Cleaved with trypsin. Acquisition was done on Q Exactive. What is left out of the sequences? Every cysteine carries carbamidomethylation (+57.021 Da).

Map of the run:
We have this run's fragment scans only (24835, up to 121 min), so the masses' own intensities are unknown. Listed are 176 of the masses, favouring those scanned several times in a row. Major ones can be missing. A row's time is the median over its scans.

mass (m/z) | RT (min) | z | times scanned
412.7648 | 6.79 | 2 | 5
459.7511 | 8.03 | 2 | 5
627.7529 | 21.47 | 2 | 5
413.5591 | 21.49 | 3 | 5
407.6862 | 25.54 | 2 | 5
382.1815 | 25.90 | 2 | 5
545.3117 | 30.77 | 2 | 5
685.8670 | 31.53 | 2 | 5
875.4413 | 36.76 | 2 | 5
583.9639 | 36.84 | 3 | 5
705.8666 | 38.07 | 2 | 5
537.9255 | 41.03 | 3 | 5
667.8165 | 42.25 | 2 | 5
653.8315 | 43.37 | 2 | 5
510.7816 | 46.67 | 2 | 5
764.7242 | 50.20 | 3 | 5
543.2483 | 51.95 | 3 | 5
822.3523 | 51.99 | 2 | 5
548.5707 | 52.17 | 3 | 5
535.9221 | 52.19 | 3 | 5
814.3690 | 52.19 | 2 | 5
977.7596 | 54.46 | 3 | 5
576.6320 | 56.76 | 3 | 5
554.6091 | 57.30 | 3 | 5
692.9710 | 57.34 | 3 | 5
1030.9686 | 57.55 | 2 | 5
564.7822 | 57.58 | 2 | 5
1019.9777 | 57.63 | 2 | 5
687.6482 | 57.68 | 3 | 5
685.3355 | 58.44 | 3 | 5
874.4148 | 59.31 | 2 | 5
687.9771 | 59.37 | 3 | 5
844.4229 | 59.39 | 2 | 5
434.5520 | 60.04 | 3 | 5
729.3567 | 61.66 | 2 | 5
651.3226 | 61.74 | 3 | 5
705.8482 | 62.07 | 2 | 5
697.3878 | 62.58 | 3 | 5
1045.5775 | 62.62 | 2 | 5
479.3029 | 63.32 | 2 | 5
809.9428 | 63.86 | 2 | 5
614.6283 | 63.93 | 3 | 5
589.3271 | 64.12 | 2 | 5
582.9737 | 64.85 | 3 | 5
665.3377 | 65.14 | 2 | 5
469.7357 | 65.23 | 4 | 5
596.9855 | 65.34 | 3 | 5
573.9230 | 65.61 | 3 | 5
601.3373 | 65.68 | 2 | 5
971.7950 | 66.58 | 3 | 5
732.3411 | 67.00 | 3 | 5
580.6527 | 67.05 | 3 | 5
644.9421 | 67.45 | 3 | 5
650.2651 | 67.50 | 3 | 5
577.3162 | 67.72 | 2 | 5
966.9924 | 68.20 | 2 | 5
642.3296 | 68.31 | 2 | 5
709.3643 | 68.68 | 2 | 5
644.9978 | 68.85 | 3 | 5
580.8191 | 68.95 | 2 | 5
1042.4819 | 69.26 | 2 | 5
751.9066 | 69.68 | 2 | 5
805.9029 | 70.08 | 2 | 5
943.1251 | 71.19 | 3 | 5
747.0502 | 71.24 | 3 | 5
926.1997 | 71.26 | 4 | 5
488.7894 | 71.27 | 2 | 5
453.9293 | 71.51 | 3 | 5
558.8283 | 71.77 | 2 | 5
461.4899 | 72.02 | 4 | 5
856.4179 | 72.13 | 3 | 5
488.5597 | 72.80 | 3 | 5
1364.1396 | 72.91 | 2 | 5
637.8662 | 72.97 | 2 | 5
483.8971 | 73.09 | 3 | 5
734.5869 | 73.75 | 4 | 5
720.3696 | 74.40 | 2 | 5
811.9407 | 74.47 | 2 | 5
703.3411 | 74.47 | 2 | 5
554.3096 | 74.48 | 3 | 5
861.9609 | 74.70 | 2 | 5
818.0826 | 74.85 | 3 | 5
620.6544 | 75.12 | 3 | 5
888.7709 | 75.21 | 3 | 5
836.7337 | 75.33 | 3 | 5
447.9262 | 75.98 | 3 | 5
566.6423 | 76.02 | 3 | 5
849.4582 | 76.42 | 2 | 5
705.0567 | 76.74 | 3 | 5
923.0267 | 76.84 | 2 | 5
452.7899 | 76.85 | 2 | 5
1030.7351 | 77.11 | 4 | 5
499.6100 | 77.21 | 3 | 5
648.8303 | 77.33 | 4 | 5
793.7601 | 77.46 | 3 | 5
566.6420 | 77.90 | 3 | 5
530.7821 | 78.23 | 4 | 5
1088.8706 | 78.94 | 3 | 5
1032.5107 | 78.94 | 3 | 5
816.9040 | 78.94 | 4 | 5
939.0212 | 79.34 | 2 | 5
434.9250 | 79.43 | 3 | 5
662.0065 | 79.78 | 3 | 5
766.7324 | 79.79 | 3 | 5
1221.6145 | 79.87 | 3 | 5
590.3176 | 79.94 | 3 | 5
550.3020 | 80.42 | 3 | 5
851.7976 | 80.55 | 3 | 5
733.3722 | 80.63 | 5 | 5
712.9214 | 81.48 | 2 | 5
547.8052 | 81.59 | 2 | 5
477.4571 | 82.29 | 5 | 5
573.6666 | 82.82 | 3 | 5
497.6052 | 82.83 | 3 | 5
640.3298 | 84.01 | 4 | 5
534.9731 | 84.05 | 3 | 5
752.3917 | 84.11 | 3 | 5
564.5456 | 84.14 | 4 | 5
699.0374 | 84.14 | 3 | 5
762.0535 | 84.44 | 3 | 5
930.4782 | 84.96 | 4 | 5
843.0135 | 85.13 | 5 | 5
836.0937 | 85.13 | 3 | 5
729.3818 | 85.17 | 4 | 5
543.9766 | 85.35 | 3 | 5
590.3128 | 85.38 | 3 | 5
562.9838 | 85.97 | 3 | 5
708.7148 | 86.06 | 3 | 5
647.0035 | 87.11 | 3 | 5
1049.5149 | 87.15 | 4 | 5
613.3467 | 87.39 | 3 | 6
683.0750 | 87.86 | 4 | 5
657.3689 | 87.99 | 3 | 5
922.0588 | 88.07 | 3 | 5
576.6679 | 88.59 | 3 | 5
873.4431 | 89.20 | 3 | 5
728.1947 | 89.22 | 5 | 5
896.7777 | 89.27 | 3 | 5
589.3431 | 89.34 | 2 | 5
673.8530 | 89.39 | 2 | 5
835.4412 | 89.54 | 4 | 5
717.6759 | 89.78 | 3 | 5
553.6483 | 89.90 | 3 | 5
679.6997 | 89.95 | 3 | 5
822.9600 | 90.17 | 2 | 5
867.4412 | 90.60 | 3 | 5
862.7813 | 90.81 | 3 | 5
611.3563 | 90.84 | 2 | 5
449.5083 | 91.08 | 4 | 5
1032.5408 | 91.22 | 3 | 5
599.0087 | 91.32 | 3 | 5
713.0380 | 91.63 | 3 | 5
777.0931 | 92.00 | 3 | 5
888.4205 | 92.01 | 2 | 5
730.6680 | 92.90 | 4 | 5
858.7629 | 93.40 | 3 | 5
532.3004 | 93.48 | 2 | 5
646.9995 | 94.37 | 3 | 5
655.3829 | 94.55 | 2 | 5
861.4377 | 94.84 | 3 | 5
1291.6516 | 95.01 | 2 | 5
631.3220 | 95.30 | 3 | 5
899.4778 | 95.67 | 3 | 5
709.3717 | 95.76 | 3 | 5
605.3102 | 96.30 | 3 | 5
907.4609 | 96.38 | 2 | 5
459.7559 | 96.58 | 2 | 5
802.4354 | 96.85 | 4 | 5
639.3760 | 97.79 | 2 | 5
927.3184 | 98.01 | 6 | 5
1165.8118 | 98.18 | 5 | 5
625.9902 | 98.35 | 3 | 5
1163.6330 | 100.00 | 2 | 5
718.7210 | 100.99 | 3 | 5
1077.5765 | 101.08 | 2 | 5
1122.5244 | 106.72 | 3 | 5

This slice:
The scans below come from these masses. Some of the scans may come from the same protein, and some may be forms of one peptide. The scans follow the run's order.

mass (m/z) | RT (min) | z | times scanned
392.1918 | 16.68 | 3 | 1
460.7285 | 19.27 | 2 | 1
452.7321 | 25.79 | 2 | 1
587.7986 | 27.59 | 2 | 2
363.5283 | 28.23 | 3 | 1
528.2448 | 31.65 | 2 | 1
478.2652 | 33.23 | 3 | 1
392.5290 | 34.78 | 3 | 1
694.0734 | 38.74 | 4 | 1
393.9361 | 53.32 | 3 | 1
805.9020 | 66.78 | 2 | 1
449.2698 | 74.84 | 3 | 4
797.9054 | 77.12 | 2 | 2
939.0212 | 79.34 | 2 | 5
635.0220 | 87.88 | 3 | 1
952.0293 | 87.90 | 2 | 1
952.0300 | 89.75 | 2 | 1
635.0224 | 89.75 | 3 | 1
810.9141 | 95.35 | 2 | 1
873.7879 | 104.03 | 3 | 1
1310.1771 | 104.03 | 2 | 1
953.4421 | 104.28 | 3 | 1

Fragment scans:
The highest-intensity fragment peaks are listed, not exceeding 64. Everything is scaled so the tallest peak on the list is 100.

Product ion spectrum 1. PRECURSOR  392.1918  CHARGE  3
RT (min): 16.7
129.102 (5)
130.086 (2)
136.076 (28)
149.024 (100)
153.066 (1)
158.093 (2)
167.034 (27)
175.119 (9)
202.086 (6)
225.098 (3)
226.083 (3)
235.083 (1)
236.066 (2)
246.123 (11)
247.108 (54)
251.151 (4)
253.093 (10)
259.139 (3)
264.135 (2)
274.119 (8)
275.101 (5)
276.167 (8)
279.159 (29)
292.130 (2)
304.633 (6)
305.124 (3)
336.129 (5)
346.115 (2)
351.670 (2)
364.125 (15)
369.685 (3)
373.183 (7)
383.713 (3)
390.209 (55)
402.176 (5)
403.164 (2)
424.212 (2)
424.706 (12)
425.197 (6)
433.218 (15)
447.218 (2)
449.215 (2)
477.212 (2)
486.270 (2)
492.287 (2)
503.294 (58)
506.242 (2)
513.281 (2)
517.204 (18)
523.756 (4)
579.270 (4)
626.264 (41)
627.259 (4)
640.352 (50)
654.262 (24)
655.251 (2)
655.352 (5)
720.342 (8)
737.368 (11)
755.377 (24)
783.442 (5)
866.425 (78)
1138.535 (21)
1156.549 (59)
Best match: QYQDHLNTR
Chance of being right: 99%
Ion assignments: 503.294 y4 | 390.209 y3 | 640.352 y5 | 136.076 immonium Y | 654.262 b5-H2O | 755.377 y6 | 517.204 b4-H2O | 433.218 y7-H2O++ | 737.368 y6-H2O | 253.093 internal DH | 175.119 y1 | 276.167 y2 | 274.119 b2-H2O | 373.183 y3-NH3 | 402.176 b3-H2O | 275.101 b2-NH3 | 251.151 internal HL | 523.756 y8++ | 225.098 internal DH-CO | 259.139 y2-NH3 | 158.093 y1-NH3 | 264.135 a2 | 403.164 b3-NH3 | 292.130 b2 | 655.251 b5-NH3 | 486.270 y4-NH3

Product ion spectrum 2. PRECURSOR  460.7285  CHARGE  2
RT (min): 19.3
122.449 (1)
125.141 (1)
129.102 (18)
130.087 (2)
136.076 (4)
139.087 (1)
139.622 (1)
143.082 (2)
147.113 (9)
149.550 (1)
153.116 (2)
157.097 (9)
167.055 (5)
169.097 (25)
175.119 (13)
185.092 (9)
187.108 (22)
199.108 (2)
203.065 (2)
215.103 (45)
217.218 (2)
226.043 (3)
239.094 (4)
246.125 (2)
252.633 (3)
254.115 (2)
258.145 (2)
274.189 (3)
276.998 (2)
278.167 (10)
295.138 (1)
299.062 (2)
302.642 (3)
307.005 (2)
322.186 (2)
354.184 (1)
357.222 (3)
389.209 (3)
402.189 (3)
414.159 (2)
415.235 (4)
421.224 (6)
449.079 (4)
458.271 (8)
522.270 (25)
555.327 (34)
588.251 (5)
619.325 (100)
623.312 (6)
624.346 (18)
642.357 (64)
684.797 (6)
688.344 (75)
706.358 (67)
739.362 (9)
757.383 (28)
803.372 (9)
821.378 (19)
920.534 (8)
Best match: VDSPTM[Oxidation]VR
Chance of being right: 99%
Ion assignments: 619.325 y5 | 688.344 y6-H2O | 706.358 y6 | 642.357 y6-CH4SO | 215.103 b2 | 555.327 y5-CH4SO | 757.383 y7-CH4SO | 522.270 y4 | 187.108 a2 | 821.378 y7 | 175.119 y1 | 803.372 y7-H2O | 185.092 internal SP | 157.097 internal SP-CO | 458.271 y4-CH4SO | 421.224 y3 | 402.189 y7-H2O++ | 274.189 y2 | 252.633 y4-H2O++ | 203.065 internal DS | 199.108 internal PT

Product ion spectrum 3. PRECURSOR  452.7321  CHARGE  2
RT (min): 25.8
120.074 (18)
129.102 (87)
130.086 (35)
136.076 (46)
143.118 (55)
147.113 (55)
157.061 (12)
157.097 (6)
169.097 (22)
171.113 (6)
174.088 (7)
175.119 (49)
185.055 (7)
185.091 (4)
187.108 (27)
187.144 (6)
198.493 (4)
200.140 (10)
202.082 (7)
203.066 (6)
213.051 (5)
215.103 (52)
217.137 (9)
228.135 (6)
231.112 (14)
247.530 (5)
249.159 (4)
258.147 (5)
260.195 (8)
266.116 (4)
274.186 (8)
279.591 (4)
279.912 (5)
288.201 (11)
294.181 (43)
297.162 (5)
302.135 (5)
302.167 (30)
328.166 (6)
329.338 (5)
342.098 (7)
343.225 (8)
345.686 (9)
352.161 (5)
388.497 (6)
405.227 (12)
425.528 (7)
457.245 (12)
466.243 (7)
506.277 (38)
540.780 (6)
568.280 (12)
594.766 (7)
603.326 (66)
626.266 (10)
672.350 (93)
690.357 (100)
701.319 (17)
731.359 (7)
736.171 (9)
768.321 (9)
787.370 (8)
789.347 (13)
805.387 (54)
Compared with scan 2, the neutral mass is about 15.99 Da lighter. Shared peaks include scan 2's b2, y1 and y2. Shifted by that mass: that scan's y3 to 405.227, y4 to 506.277, y5 to 603.326, y6 to 690.357, y7 to 805.387.
Best match: VDSPTMVR
Chance of being right: 99%
Ion assignments: 690.357 y6 | 672.350 y6-H2O | 603.326 y5 | 805.387 y7 | 215.103 b2 | 175.119 y1 | 506.277 y4 | 302.167 y5++ | 187.108 a2 | 405.227 y3 | 345.686 y6++ | 787.370 y7-H2O | 274.186 y2 | 185.055 internal DS-H2O | 203.066 internal DS | 157.097 internal SP-CO | 302.135 b3 | 185.091 internal SP

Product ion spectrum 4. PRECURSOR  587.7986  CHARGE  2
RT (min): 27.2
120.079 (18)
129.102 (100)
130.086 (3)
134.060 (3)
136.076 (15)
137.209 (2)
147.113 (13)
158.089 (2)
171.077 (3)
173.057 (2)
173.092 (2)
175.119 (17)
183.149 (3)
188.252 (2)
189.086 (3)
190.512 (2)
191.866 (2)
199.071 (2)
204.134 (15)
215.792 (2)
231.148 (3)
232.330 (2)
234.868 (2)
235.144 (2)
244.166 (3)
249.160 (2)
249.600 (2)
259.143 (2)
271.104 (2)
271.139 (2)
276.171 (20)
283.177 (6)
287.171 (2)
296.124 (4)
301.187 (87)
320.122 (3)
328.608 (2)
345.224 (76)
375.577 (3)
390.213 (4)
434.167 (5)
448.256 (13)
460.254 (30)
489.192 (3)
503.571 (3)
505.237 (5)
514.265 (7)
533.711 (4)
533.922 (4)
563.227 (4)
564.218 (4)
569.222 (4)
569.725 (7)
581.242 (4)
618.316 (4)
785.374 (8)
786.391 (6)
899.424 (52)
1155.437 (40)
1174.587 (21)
Best match: FKNSSYFPGK
Chance of being right: 99%
Ion assignments: 129.102 y1-H2O | 301.187 y3 | 899.424 y8 | 1174.587 precursor | 276.171 b2 | 120.079 immonium F | 204.134 y2 | 136.076 immonium Y | 147.113 y1 | 448.256 y4 | 514.265 y9++ | 283.177 y3-H2O | 390.213 b3 | 130.086 y1-NH3 | 259.143 b2-NH3

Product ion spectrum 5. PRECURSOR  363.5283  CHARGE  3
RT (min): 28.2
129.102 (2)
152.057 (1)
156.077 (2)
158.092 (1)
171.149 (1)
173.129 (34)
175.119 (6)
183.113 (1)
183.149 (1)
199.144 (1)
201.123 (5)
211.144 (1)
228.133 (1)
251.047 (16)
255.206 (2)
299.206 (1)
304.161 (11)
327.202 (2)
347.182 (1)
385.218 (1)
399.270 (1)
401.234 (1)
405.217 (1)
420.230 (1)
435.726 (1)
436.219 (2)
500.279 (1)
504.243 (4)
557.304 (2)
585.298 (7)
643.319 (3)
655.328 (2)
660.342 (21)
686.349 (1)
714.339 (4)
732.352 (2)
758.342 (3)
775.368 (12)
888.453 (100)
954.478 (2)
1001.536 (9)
Best match: SLLDRAEER
Chance of being right: 99%
Ion assignments: 888.453 y7 | 173.129 a2 | 660.342 y5 | 775.368 y6 | 304.161 y2 | 1001.536 y8 | 175.119 y1 | 201.123 b2 | 504.243 y4 | 758.342 y6-NH3 | 643.319 y5-NH3 | 436.219 y7-NH3++ | 385.218 internal LDR | 435.726 y7-H2O++ | 183.113 b2-H2O | 158.092 y1-NH3

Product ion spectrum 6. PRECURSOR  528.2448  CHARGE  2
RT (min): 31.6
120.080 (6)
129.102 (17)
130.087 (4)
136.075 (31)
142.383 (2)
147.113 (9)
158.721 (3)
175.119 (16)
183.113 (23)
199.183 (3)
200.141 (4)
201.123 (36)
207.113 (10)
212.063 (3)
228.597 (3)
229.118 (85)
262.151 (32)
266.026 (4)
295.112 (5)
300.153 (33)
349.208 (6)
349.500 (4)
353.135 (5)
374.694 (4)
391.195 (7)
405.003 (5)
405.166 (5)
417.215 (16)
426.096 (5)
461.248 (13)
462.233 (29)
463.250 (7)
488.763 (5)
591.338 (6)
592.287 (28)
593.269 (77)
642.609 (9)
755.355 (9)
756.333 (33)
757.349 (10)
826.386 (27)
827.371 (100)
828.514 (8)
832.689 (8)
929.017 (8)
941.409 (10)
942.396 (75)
Best match: IDAYMAQ[Deamidated]SR
Chance of being right: 99%
Ion assignments: 827.371 y7 | 229.118 b2 | 593.269 y5 | 942.396 y8 | 201.123 a2 | 300.153 b3 | 756.333 y6 | 262.151 y2 | 136.075 immonium Y | 462.233 y4 | 175.119 y1 | 391.195 y3 | 295.112 internal YM

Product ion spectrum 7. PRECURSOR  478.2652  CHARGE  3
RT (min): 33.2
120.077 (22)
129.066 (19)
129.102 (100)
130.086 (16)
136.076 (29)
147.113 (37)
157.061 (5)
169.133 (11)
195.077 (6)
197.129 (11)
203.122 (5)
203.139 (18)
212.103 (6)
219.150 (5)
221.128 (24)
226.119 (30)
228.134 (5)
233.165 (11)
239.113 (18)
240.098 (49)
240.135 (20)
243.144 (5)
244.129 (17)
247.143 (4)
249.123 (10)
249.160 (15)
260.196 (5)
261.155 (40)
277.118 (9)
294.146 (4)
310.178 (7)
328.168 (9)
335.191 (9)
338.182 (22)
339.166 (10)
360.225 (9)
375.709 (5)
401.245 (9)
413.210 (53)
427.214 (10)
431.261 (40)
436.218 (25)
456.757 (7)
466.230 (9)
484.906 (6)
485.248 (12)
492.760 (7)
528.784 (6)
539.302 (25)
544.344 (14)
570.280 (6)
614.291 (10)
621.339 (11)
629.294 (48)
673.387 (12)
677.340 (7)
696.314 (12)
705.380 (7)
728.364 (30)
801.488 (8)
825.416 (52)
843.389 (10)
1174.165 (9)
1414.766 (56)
Best match: QQVFEKELAVNK
Chance of being right: 99%
Ion assignments: 129.102 y1-H2O | 240.098 b2-NH3 | 431.261 y4 | 261.155 y2 | 147.113 y1 | 539.302 y9++ | 436.218 b7-H2O++ | 338.182 b3-H2O | 239.113 b2-H2O | 244.129 y2-NH3 | 130.086 y1-NH3 | 544.344 y5 | 673.387 y6 | 485.248 b4-H2O | 614.291 b5-H2O | 339.166 b3-NH3 | 401.245 y7++ | 360.225 y3 | 801.488 y7 | 492.760 b8-H2O++ | 456.757 y8-H2O++ | 243.144 y2-H2O
Probable co-eluting peptide: MPVYMSTK (2+), giving 328.168 b3 | 335.191 y3 | 466.230 y4 | 629.294 y5 | 728.364 y6 | 825.416 y7

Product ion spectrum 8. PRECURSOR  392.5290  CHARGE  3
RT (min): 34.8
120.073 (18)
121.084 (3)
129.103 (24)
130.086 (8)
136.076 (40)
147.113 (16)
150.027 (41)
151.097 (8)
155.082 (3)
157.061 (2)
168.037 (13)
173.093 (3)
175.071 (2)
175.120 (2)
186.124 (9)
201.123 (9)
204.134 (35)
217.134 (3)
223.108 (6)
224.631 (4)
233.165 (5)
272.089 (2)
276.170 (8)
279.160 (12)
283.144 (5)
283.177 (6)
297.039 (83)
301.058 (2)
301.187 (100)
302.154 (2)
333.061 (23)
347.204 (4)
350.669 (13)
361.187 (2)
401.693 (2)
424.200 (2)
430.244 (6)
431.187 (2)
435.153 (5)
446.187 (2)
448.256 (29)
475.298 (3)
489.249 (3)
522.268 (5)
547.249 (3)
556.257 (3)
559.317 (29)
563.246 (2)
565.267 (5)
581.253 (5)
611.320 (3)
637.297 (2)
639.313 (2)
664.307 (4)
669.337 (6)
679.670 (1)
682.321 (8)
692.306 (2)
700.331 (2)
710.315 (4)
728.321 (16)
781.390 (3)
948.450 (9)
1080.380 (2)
Against scan 4, the neutral mass is about 0.98 Da heavier. The peaks in common include that scan's b2, y1, y2, y3 and y4.
Best match: FKN[Deamidated]SSYFPGK
Chance of being right: 95%
Ion assignments: 301.187 y3 | 136.076 immonium Y | 204.134 y2 | 448.256 y4 | 129.103 y1-H2O | 728.321 b6 | 147.113 y1 | 186.124 y2-H2O | 130.086 y1-NH3 | 151.097 y3++ | 276.170 b2 | 430.244 y4-H2O | 283.177 y3-H2O | 565.267 b5 | 224.631 y4++ | 710.315 b6-H2O | 155.082 internal PG | 547.249 b5-H2O | 611.320 y5 | 157.061 internal SS-H2O | 175.071 internal SS | 700.331 a6

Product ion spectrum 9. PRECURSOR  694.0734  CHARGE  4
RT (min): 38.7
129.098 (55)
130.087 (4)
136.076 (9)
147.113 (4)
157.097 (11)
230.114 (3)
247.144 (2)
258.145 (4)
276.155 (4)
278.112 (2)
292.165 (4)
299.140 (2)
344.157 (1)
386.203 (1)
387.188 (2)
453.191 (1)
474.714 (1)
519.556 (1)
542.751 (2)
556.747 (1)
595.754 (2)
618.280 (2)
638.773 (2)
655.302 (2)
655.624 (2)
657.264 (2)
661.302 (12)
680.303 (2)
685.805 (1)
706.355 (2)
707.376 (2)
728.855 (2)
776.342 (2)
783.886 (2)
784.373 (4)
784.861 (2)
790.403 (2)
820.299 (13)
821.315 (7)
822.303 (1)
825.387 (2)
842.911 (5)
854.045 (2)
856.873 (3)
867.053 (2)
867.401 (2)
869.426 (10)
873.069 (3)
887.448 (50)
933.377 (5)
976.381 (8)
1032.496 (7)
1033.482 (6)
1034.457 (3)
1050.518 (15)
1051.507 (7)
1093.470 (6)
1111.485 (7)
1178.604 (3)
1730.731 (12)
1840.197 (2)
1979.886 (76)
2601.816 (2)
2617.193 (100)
Best match: GVGSDRCEDITQNYKYPEGSLQEK
Chance of being right: 90%
Ion assignments: 2617.193 y22 | 887.448 y8 | 1050.518 y9 | 157.097 b2 | 869.426 y8-H2O | 136.076 immonium Y | 976.381 b9 | 1032.496 y9-H2O | 1033.482 y9-NH3 | 842.911 y14++ | 147.113 y1 | 292.165 internal YK | 276.155 y2 | 258.145 y2-H2O | 130.087 y1-NH3 | 230.114 internal TQ | 1178.604 y10 | 873.069 y22+++ | 790.403 y7 | 783.886 y13-NH3++ | 387.188 y3-NH3 | 595.754 b11++ | 278.112 internal NY | 386.203 y3-H2O | 344.157 internal TQN

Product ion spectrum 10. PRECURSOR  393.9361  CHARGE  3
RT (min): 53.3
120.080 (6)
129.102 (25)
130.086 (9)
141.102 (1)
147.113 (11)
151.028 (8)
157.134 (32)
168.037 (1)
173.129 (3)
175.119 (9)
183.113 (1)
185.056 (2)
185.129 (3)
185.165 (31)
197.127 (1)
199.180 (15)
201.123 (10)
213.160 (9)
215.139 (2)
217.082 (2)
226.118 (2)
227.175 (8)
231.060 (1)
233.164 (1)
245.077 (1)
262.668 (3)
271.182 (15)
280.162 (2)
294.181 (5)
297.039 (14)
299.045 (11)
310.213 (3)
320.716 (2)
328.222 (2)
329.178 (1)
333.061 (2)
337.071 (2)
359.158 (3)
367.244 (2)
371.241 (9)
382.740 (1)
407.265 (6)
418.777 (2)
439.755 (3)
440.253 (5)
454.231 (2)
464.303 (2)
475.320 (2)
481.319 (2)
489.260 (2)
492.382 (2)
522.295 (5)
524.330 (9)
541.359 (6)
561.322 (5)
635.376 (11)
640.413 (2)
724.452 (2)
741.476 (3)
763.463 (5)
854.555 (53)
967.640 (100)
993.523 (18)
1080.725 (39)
Best match: VLILTVPLRR
Chance of being right: 99%
Ion assignments: 967.640 y8 | 854.555 y7 | 1080.725 y9 | 185.165 a2 | 199.180 internal LI-CO | 271.182 y4++ | 201.123 internal TV | 213.160 b2 | 371.241 y6++ | 524.330 y4-NH3 | 175.119 y1 | 227.175 internal LI | 541.359 y4 | 310.213 internal VPL | 262.668 y4-NH3++ | 173.129 internal TV-CO | 741.476 y6 | 418.777 y7-H2O++ | 328.222 internal ILT | 724.452 y6-NH3 | 320.716 y5++ | 215.139 internal LT | 475.320 y8-H2O++ | 367.244 internal PLR | 183.113 internal TV-H2O | 197.127 internal VP

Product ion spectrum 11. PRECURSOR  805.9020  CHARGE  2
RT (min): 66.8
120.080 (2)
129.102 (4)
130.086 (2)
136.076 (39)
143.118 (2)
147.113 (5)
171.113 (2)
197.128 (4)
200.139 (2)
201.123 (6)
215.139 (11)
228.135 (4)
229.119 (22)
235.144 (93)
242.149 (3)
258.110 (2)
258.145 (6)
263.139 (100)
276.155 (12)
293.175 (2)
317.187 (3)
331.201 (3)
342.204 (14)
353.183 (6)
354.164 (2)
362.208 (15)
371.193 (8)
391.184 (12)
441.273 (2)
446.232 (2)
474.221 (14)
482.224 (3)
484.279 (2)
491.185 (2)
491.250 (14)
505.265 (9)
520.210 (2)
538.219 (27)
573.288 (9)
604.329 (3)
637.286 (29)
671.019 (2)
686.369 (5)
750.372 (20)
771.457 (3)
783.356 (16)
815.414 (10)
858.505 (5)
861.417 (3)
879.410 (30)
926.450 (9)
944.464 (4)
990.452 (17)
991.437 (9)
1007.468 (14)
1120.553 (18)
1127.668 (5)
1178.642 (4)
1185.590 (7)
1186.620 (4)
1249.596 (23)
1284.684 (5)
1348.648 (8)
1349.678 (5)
Best match: VYVELQELVM[Oxidation]DEK
Chance of being right: 99%
Ion assignments: 263.139 b2 | 235.144 a2 | 136.076 immonium Y | 879.410 y7 | 637.286 y5 | 538.219 y4 | 1249.596 y10 | 229.119 internal VE | 750.372 y6 | 1120.553 y9 | 990.452 y8-NH3 | 362.208 b3 | 491.250 b4 | 1007.468 y8 | 474.221 y4-CH4SO | 342.204 internal VEL | 276.155 y2 | 391.184 y3 | 815.414 y7-CH4SO | 505.265 internal YVEL | 573.288 y5-CH4SO | 371.193 internal ELQ | 1348.648 y11 | 201.123 internal VE-CO | 258.145 y2-H2O | 353.183 internal ELQ-H2O | 686.369 y6-CH4SO | 147.113 y1 | 129.102 y1-H2O | 861.417 y7-H2O | 242.149 internal LQ | 604.329 b5 | 520.210 y4-H2O | 484.279 internal LQEL | 130.086 y1-NH3 | 258.110 internal QE

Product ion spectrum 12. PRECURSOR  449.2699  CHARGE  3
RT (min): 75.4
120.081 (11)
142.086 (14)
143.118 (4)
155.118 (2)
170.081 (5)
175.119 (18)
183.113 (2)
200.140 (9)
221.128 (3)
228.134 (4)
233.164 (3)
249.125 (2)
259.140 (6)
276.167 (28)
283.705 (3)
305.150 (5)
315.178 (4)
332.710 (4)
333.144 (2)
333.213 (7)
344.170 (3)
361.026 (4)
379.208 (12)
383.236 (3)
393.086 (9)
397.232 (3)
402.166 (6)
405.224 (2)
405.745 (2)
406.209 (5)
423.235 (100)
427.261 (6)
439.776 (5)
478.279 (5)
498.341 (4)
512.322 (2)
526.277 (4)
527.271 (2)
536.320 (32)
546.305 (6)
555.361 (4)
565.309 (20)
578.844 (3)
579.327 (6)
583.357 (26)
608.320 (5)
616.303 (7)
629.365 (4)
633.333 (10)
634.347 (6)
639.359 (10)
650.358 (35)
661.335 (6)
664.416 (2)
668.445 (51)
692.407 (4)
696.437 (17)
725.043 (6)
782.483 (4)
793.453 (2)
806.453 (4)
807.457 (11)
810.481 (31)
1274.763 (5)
Best match: ANVGLNLKFNKK
Chance of being right: 35%
Could also be: SPLAALGLSLFTR (25%); anything else (40%)
More than one peptide fits the precursor and some of the fragments.
Ion assignments (best match): 536.320 y4 | 810.481 b8 | 120.081 immonium F | 1274.763 y11 | 332.710 y5++ | 629.365 y11-NH3++ | 782.483 a8 | 397.232 b8-NH3++ | 405.745 b8++ | 664.416 y5 | 793.453 b8-NH3

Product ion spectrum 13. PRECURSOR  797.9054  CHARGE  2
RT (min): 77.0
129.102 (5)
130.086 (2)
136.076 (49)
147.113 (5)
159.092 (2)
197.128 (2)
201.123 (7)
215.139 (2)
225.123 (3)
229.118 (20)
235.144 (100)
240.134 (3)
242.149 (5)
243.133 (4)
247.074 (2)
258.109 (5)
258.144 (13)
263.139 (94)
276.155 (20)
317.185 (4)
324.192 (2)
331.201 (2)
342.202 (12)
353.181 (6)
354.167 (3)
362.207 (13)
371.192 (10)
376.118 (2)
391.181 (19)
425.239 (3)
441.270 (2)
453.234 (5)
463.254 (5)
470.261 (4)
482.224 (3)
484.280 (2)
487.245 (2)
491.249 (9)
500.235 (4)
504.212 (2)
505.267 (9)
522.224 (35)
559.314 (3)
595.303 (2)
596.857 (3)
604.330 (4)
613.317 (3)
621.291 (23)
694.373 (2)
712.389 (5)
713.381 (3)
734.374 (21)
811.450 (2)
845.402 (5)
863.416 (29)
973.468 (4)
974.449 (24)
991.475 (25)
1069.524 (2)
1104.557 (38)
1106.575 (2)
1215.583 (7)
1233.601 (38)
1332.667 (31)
Relative to scan 11, this peptide measures about 15.99 Da lighter. Recurring here: that scan's b2, b3, b4, b5, y1, y2 and y3. Moved by the same mass: that scan's y4 to 522.224, y5 to 621.291, y6 to 734.374, y7 to 863.416, y8 to 991.475.
Best match: VYVELQELVMDEK
Chance of being right: 99%
Ion assignments: 235.144 a2 | 263.139 b2 | 136.076 immonium Y | 1104.557 y9 | 1233.601 y10 | 522.224 y4 | 1332.667 y11 | 863.416 y7 | 991.475 y8 | 974.449 y8-NH3 | 621.291 y5 | 734.374 y6 | 276.155 y2 | 229.118 internal VE | 391.181 y3 | 362.207 b3 | 258.144 y2-H2O | 342.202 internal VEL | 371.192 internal ELQ | 505.267 internal YVEL | 491.249 b4 | 1215.583 y10-H2O | 201.123 internal VE-CO | 353.181 internal ELQ-H2O | 242.149 internal LQ | 129.102 y1-H2O | 147.113 y1 | 258.109 internal QE | 845.402 y7-H2O | 463.254 a4 | 243.133 internal EL | 973.468 y8-H2O | 604.330 b5 | 500.235 internal ELQE | 470.261 internal VELQ | 225.123 internal EL-H2O | 130.086 y1-NH3 | 324.192 internal VEL-H2O | 504.212 y4-H2O | 215.139 internal EL-CO | 247.074 internal MD | 376.118 internal MDE

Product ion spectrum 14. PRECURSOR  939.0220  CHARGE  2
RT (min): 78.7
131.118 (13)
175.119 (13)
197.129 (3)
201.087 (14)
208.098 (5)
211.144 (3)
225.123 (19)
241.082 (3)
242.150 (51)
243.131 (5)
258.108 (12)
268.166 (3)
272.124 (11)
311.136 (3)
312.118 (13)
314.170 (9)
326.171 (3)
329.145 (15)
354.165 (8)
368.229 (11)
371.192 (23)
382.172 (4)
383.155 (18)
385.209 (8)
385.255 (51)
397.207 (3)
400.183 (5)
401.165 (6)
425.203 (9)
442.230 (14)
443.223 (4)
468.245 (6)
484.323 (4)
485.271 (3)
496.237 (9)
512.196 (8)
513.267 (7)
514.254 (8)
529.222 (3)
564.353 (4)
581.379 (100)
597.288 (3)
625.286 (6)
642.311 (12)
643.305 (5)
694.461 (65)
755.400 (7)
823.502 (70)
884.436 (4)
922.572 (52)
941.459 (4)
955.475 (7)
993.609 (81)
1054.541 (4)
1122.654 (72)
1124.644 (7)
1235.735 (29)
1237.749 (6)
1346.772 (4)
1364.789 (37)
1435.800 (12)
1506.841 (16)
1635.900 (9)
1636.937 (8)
Best match: LQEAAELEAVELPVPIR
Chance of being right: 99%
Ion assignments: 581.379 y5 | 993.609 y9 | 1122.654 y10 | 823.502 y7 | 694.461 y6 | 922.572 y8 | 385.255 y3 | 242.150 b2 | 1364.789 y12 | 1235.735 y11 | 371.192 b3 | 225.123 b2-NH3 | 1506.841 y14 | 329.145 internal QEA | 442.230 b4 | 201.087 internal EA | 175.119 y1 | 258.108 internal QE | 1435.800 y13 | 642.311 b6 | 272.124 internal EAA | 368.229 y3-NH3 | 1635.900 y15 | 425.203 b4-NH3 | 314.170 internal AEL | 496.237 b5-NH3 | 385.209 internal AAEL | 354.165 b3-NH3 | 513.267 b5 | 755.400 b7 | 955.475 b9 | 625.286 b6-NH3 | 401.165 internal EAAE | 400.183 internal QEAA | 1054.541 b10 | 484.323 y4 | 564.353 y5-NH3 | 1346.772 y12-H2O | 884.436 b8 | 197.129 internal PV | 211.144 internal LP | 311.136 internal QEA-H2O | 485.271 a5

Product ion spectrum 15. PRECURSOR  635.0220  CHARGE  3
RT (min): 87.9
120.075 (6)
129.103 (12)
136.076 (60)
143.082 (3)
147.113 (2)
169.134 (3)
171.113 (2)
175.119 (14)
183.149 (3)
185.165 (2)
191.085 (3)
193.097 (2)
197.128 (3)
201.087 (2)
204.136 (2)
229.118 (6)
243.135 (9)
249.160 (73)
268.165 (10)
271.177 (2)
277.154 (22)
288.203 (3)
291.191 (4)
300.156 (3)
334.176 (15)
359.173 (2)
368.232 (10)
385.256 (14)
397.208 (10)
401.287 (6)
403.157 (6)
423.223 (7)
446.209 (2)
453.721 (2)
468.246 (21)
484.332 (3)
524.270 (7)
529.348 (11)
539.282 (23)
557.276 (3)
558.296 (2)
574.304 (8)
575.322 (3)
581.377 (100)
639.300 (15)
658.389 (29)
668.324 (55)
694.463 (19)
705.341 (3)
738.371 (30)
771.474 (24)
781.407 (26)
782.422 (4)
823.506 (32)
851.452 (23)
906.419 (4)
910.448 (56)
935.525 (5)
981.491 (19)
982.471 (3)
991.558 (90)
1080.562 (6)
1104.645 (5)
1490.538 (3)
Compared with scan 14, this peptide measures about 26.01 Da heavier. The peaks in common include that scan's y1, y3, y5, y6 and y7. Shifted by that mass: that scan's b2 to 268.165, b3 to 397.208, b4 to 468.246, b5 to 539.282, b6 to 668.324.
Best match: [Delta:H(2)C(2)]-LQEAAELEAVELPVPIR
Chance of being right: 90%
Ion assignments: 581.377 y5 | 910.448 b8 | 668.324 b6 | 823.506 y7 | 781.407 b7 | 539.282 b5 | 468.246 b4 | 694.463 y6 | 981.491 b9 | 385.256 y3 | 175.119 y1 | 268.165 b2 | 397.208 b3 | 368.232 y3-NH3 | 243.135 internal EL | 229.118 internal VE | 1080.562 b10 | 1104.645 y10-H2O | 291.191 y5++ | 143.082 internal AA | 300.156 internal EAV | 288.203 y2 | 169.134 internal PV-CO | 197.128 internal PV | 171.113 internal AV | 201.087 internal EA | 271.177 y2-NH3

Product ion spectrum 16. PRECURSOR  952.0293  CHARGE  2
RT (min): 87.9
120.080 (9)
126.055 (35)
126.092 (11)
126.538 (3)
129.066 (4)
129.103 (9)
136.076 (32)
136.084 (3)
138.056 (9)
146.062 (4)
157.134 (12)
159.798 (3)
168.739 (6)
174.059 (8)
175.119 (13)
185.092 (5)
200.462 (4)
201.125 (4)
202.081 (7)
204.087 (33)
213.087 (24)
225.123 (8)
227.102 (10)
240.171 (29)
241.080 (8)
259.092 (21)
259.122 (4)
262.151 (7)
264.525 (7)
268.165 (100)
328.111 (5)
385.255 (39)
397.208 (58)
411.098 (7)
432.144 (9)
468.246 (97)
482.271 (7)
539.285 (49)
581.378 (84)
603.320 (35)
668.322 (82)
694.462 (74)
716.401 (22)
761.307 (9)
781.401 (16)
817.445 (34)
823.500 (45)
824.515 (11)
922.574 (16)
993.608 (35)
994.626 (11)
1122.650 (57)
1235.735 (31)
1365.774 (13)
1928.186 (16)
The same neutral mass as scan 15, in a different charge state and at about the same time. Recurring here: scan 15's b5, b6, b7, y1, y3, y5, y6 and y7.
Best match: [Delta:H(2)C(2)]-LQEAAELEAVELPVPIR
Chance of being right: 90%
Ion assignments: 268.165 b2 | 468.246 b4 | 581.378 y5 | 668.322 b6 | 694.462 y6 | 397.208 b3 | 1122.650 y10 | 539.285 b5 | 823.500 y7 | 385.255 y3 | 993.608 y9 | 1235.735 y11 | 240.171 a2 | 781.401 b7 | 922.574 y8 | 175.119 y1

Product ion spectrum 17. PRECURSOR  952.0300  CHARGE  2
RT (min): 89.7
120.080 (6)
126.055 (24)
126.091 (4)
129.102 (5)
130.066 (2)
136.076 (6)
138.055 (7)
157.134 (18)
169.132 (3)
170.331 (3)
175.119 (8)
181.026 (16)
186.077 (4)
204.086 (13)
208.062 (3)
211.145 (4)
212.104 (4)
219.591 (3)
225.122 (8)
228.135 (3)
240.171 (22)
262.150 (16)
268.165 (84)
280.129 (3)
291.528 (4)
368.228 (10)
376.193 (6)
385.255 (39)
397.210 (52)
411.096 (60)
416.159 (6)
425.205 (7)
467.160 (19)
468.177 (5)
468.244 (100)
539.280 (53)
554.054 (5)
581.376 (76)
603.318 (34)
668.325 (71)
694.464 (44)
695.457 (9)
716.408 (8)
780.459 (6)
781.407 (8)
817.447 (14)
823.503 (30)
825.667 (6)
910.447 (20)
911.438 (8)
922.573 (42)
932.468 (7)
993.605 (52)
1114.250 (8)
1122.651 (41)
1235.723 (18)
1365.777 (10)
The same neutral mass as scan 15, at another charge, but 2 min later. The peaks in common include that scan's b6, b7, b8, y1, y3, y5, y6 and y7.
Best match: [Delta:H(2)C(2)]-LQEAAELEAVELPVPIR
Chance of being right: 90%
Ion assignments: 468.244 b4 | 268.165 b2 | 581.376 y5 | 668.325 b6 | 539.280 b5 | 397.210 b3 | 993.605 y9 | 694.464 y6 | 922.573 y8 | 1122.651 y10 | 385.255 y3 | 823.503 y7 | 240.171 a2 | 910.447 b8 | 1235.723 y11 | 368.228 y3-NH3 | 781.407 b7 | 175.119 y1 | 211.145 internal LP

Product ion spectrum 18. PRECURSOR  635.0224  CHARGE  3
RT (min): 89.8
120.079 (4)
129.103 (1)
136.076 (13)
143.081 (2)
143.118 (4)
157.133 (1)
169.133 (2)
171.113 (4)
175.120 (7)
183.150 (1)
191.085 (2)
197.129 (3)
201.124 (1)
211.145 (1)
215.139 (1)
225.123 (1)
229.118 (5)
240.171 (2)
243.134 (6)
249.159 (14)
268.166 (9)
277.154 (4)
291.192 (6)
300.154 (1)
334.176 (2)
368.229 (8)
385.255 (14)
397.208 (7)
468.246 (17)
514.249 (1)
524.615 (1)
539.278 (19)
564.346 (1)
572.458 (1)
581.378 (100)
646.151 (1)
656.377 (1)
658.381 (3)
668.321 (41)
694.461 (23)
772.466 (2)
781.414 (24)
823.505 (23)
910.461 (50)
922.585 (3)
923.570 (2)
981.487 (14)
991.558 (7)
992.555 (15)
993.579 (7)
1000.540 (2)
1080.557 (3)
The same neutral mass as scan 17, in a different charge state and at about the same time. The peaks in common include scan 17's b7, b8, y1, y3, y5, y6, y7 and y8.
Best match: [Delta:H(2)C(2)]-LQEAAELEAVELPVPIR
Chance of being right: 90%
Ion assignments: 581.378 y5 | 910.461 b8 | 668.321 b6 | 781.414 b7 | 823.505 y7 | 694.461 y6 | 539.278 b5 | 468.246 b4 | 981.487 b9 | 385.255 y3 | 268.166 b2 | 368.229 y3-NH3 | 175.120 y1 | 397.208 b3 | 243.134 internal EL | 291.192 y5++ | 229.118 internal VE | 143.118 internal AV-CO | 171.113 internal AV | 1080.557 b10 | 922.585 y8 | 197.129 internal PV | 143.081 internal AA | 240.171 a2 | 169.133 internal PV-CO | 211.145 internal LP | 564.346 y5-NH3 | 225.123 internal EL-H2O | 201.124 internal VE-CO | 300.154 internal EAV | 183.150 internal LP-CO | 215.139 internal EL-CO

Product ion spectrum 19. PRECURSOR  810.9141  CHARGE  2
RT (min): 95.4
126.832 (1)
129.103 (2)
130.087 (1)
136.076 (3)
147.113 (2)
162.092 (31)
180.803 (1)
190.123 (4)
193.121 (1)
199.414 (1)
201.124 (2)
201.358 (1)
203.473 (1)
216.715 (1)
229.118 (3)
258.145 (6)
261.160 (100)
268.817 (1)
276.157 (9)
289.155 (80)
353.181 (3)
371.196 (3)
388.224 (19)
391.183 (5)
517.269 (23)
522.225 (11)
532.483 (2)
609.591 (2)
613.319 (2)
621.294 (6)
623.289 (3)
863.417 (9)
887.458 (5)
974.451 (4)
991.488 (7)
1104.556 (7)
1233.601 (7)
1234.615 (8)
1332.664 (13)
Compared with scan 13, this peptide measures about 26.02 Da heavier. The peaks in common include scan 13's y3, y4, y5, y7, y8, y9, y10 and y11. Moved by the same mass: that scan's b2 to 289.155, b3 to 388.224, b4 to 517.269.
Best match: [Delta:H(2)C(2)]-VYVELQELVMDEK
Chance of being right: 80%
Could also be: anything else (20%)
Ion assignments: 261.160 a2 | 289.155 b2 | 517.269 b4 | 388.224 b3 | 1332.664 y11 | 522.225 y4 | 863.417 y7 | 276.157 y2 | 991.488 y8 | 1233.601 y10 | 1104.556 y9 | 621.294 y5 | 258.145 y2-H2O | 887.458 b7 | 391.183 y3 | 974.451 y8-NH3 | 371.196 internal ELQ | 136.076 immonium Y | 229.118 internal VE | 353.181 internal ELQ-H2O | 201.124 internal VE-CO | 147.113 y1 | 129.103 y1-H2O | 130.087 y1-NH3

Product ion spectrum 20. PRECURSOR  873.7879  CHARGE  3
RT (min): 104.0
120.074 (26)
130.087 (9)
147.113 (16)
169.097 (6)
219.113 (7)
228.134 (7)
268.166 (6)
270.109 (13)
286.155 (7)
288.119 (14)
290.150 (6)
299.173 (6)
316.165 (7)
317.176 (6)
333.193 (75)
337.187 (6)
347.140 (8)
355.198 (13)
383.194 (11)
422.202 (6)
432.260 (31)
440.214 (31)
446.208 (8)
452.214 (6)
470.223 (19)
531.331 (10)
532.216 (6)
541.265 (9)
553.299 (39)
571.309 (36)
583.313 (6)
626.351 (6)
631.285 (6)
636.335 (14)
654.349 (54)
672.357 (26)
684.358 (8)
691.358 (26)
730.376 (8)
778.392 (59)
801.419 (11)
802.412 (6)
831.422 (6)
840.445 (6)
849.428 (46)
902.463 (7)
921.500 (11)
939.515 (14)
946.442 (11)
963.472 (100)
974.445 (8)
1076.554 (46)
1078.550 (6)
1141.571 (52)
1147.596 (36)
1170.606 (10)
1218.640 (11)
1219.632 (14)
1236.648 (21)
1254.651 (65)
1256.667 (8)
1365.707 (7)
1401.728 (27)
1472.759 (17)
Best match: EGTLGLTPAVSDLFAAINASCVVWK
Chance of being right: 99%
Ion assignments: 963.472 y8 | 333.193 y2 | 1254.651 b13 | 778.392 y6 | 654.349 b7-H2O | 1141.571 b12 | 1076.554 y9 | 849.428 y7 | 553.299 b6-H2O | 571.309 b6 | 1147.596 y10 | 432.260 y3 | 440.214 b5-H2O | 1401.728 b14 | 691.358 y5 | 672.357 b7 | 1236.648 b13-H2O | 470.223 internal PAVSD | 1472.759 b15 | 147.113 y1 | 939.515 b10 | 288.119 b3 | 270.109 b3-H2O | 355.198 internal PAVS | 1218.640 y11 | 383.194 b4-H2O | 946.442 y8-NH3 | 921.500 b10-H2O | 531.331 y4 | 130.087 y1-NH3 | 347.140 internal SCV | 446.208 internal SCVV | 228.134 internal IN | 316.165 y2-NH3 | 219.113 internal FA | 1365.707 y12 | 286.155 internal VW | 831.422 y7-H2O | 290.150 internal FAA | 299.173 internal AIN | 268.166 internal PAV | 840.445 b9 | 169.097 internal PA

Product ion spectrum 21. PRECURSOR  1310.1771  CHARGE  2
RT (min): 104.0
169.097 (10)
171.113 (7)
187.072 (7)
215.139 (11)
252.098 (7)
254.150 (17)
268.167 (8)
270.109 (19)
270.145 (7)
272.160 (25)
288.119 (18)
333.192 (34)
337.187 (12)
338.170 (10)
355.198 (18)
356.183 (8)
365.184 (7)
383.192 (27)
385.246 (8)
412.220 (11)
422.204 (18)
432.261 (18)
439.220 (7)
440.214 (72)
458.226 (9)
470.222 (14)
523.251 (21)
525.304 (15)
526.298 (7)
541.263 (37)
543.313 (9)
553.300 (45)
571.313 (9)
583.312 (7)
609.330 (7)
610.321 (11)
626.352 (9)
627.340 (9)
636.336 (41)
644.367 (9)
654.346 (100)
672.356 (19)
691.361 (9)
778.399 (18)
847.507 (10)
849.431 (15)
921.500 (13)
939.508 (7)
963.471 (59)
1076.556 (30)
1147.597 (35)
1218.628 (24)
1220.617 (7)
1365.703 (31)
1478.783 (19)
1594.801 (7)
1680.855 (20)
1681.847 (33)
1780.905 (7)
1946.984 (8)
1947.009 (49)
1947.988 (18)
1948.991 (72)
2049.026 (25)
The same neutral mass as scan 20, in a different charge state and at about the same time. Shared peaks include that scan's y5, y6, y7, y8, y9, y10, y11 and y12.
Best match: EGTLGLTPAVSDLFAAINASCVVWK
Chance of being right: 99%
Ion assignments: 654.346 b7-H2O | 440.214 b5-H2O | 963.471 y8 | 553.300 b6-H2O | 1147.597 y10 | 333.192 y2 | 1681.847 y15 isotope | 1365.703 y12 | 1076.556 y9 | 383.192 b4-H2O | 2049.026 y19 | 272.160 internal GTL | 1218.628 y11 | 1680.855 y15 | 270.109 b3-H2O | 1478.783 y13 | 672.356 b7 | 432.261 y3 | 1947.988 y18 | 355.198 internal PAVS | 778.399 y6 | 288.119 b3 | 254.150 internal GTL-H2O | 849.431 y7 | 470.222 internal PAVSD | 921.500 b10-H2O | 215.139 internal TL | 169.097 internal PA | 691.361 y5 | 571.313 b6 | 458.226 b5 | 644.367 a7 | 543.313 a6 | 385.246 internal TLGL | 268.167 internal PAV | 939.508 b10 | 270.145 internal TPA | 171.113 internal LG | 187.072 b2 | 583.312 internal PAVSDL

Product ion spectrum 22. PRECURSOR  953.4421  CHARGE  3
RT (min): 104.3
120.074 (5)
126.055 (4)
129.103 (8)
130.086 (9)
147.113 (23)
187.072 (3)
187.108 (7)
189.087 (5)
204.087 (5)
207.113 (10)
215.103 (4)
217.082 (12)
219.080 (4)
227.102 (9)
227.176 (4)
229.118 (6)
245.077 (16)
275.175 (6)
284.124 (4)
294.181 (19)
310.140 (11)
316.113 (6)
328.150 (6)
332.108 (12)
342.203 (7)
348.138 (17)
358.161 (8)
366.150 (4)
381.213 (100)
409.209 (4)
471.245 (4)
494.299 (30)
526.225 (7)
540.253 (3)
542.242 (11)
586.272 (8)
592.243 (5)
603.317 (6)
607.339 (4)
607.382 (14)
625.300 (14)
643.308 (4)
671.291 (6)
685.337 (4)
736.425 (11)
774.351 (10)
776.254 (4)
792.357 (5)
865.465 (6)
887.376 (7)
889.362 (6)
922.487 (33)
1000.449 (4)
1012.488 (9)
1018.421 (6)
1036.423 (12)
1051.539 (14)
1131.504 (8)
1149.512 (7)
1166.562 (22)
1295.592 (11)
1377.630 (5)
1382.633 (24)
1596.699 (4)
Best match: MSFPETVDEILDVSEDEGEELISFK
Chance of being right: 99%
Ion assignments: 381.213 y3 | 922.487 y8 | 494.299 y4 | 1382.633 y12 | 147.113 y1 | 1166.562 y10 | 294.181 y2 | 348.138 b3-H2O | 245.077 internal DE | 607.382 y5 | 1051.539 y9 | 217.082 internal SE | 1036.423 b9 | 332.108 internal SED | 736.425 y6 | 1295.592 y11 | 310.140 internal PET-H2O | 542.242 internal PETVD | 774.351 b7-H2O | 130.086 y1-NH3 | 227.102 internal PE | 358.161 internal DEI | 129.103 y1-H2O | 1131.504 b10-H2O | 342.203 internal ILD | 1149.512 b10 | 187.108 internal VS | 229.118 internal LD | 316.113 internal EGE | 671.291 internal PETVDE | 1018.421 b9-H2O | 865.465 y7 | 328.150 internal PET | 1377.630 b12 | 189.087 internal SE-CO | 792.357 b7 | 592.243 b5 | 471.245 internal DEIL | 227.176 internal IL | 366.150 b3 | 215.103 internal VD | 219.080 b2 | 187.072 internal EG

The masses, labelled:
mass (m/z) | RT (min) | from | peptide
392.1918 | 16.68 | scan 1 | QYQDHLNTR
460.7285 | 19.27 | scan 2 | VDSPTM[Oxidation]VR
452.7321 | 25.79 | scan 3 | VDSPTMVR
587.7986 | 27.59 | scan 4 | FKNSSYFPGK
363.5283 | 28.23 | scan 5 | SLLDRAEER
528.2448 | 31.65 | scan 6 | IDAYMAQ[Deamidated]SR
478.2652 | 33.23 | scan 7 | QQVFEKELAVNK
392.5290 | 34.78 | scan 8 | FKN[Deamidated]SSYFPGK
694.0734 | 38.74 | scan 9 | GVGSDRCEDITQNYKYPEGSLQEK
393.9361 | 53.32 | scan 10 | VLILTVPLRR
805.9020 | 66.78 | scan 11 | VYVELQELVM[Oxidation]DEK
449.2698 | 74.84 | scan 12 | ANVGLNLKFNKK (only a guess)
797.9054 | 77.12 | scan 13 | VYVELQELVMDEK
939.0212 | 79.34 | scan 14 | LQEAAELEAVELPVPIR
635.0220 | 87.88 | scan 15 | [Delta:H(2)C(2)]-LQEAAELEAVELPVPIR
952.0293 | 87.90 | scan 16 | [Delta:H(2)C(2)]-LQEAAELEAVELPVPIR
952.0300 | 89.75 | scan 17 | [Delta:H(2)C(2)]-LQEAAELEAVELPVPIR
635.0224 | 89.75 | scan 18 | [Delta:H(2)C(2)]-LQEAAELEAVELPVPIR
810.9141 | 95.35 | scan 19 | [Delta:H(2)C(2)]-VYVELQELVMDEK (uncertain)
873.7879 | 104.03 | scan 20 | EGTLGLTPAVSDLFAAINASCVVWK
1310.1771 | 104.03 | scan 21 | EGTLGLTPAVSDLFAAINASCVVWK
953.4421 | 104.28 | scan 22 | MSFPETVDEILDVSEDEGEELISFK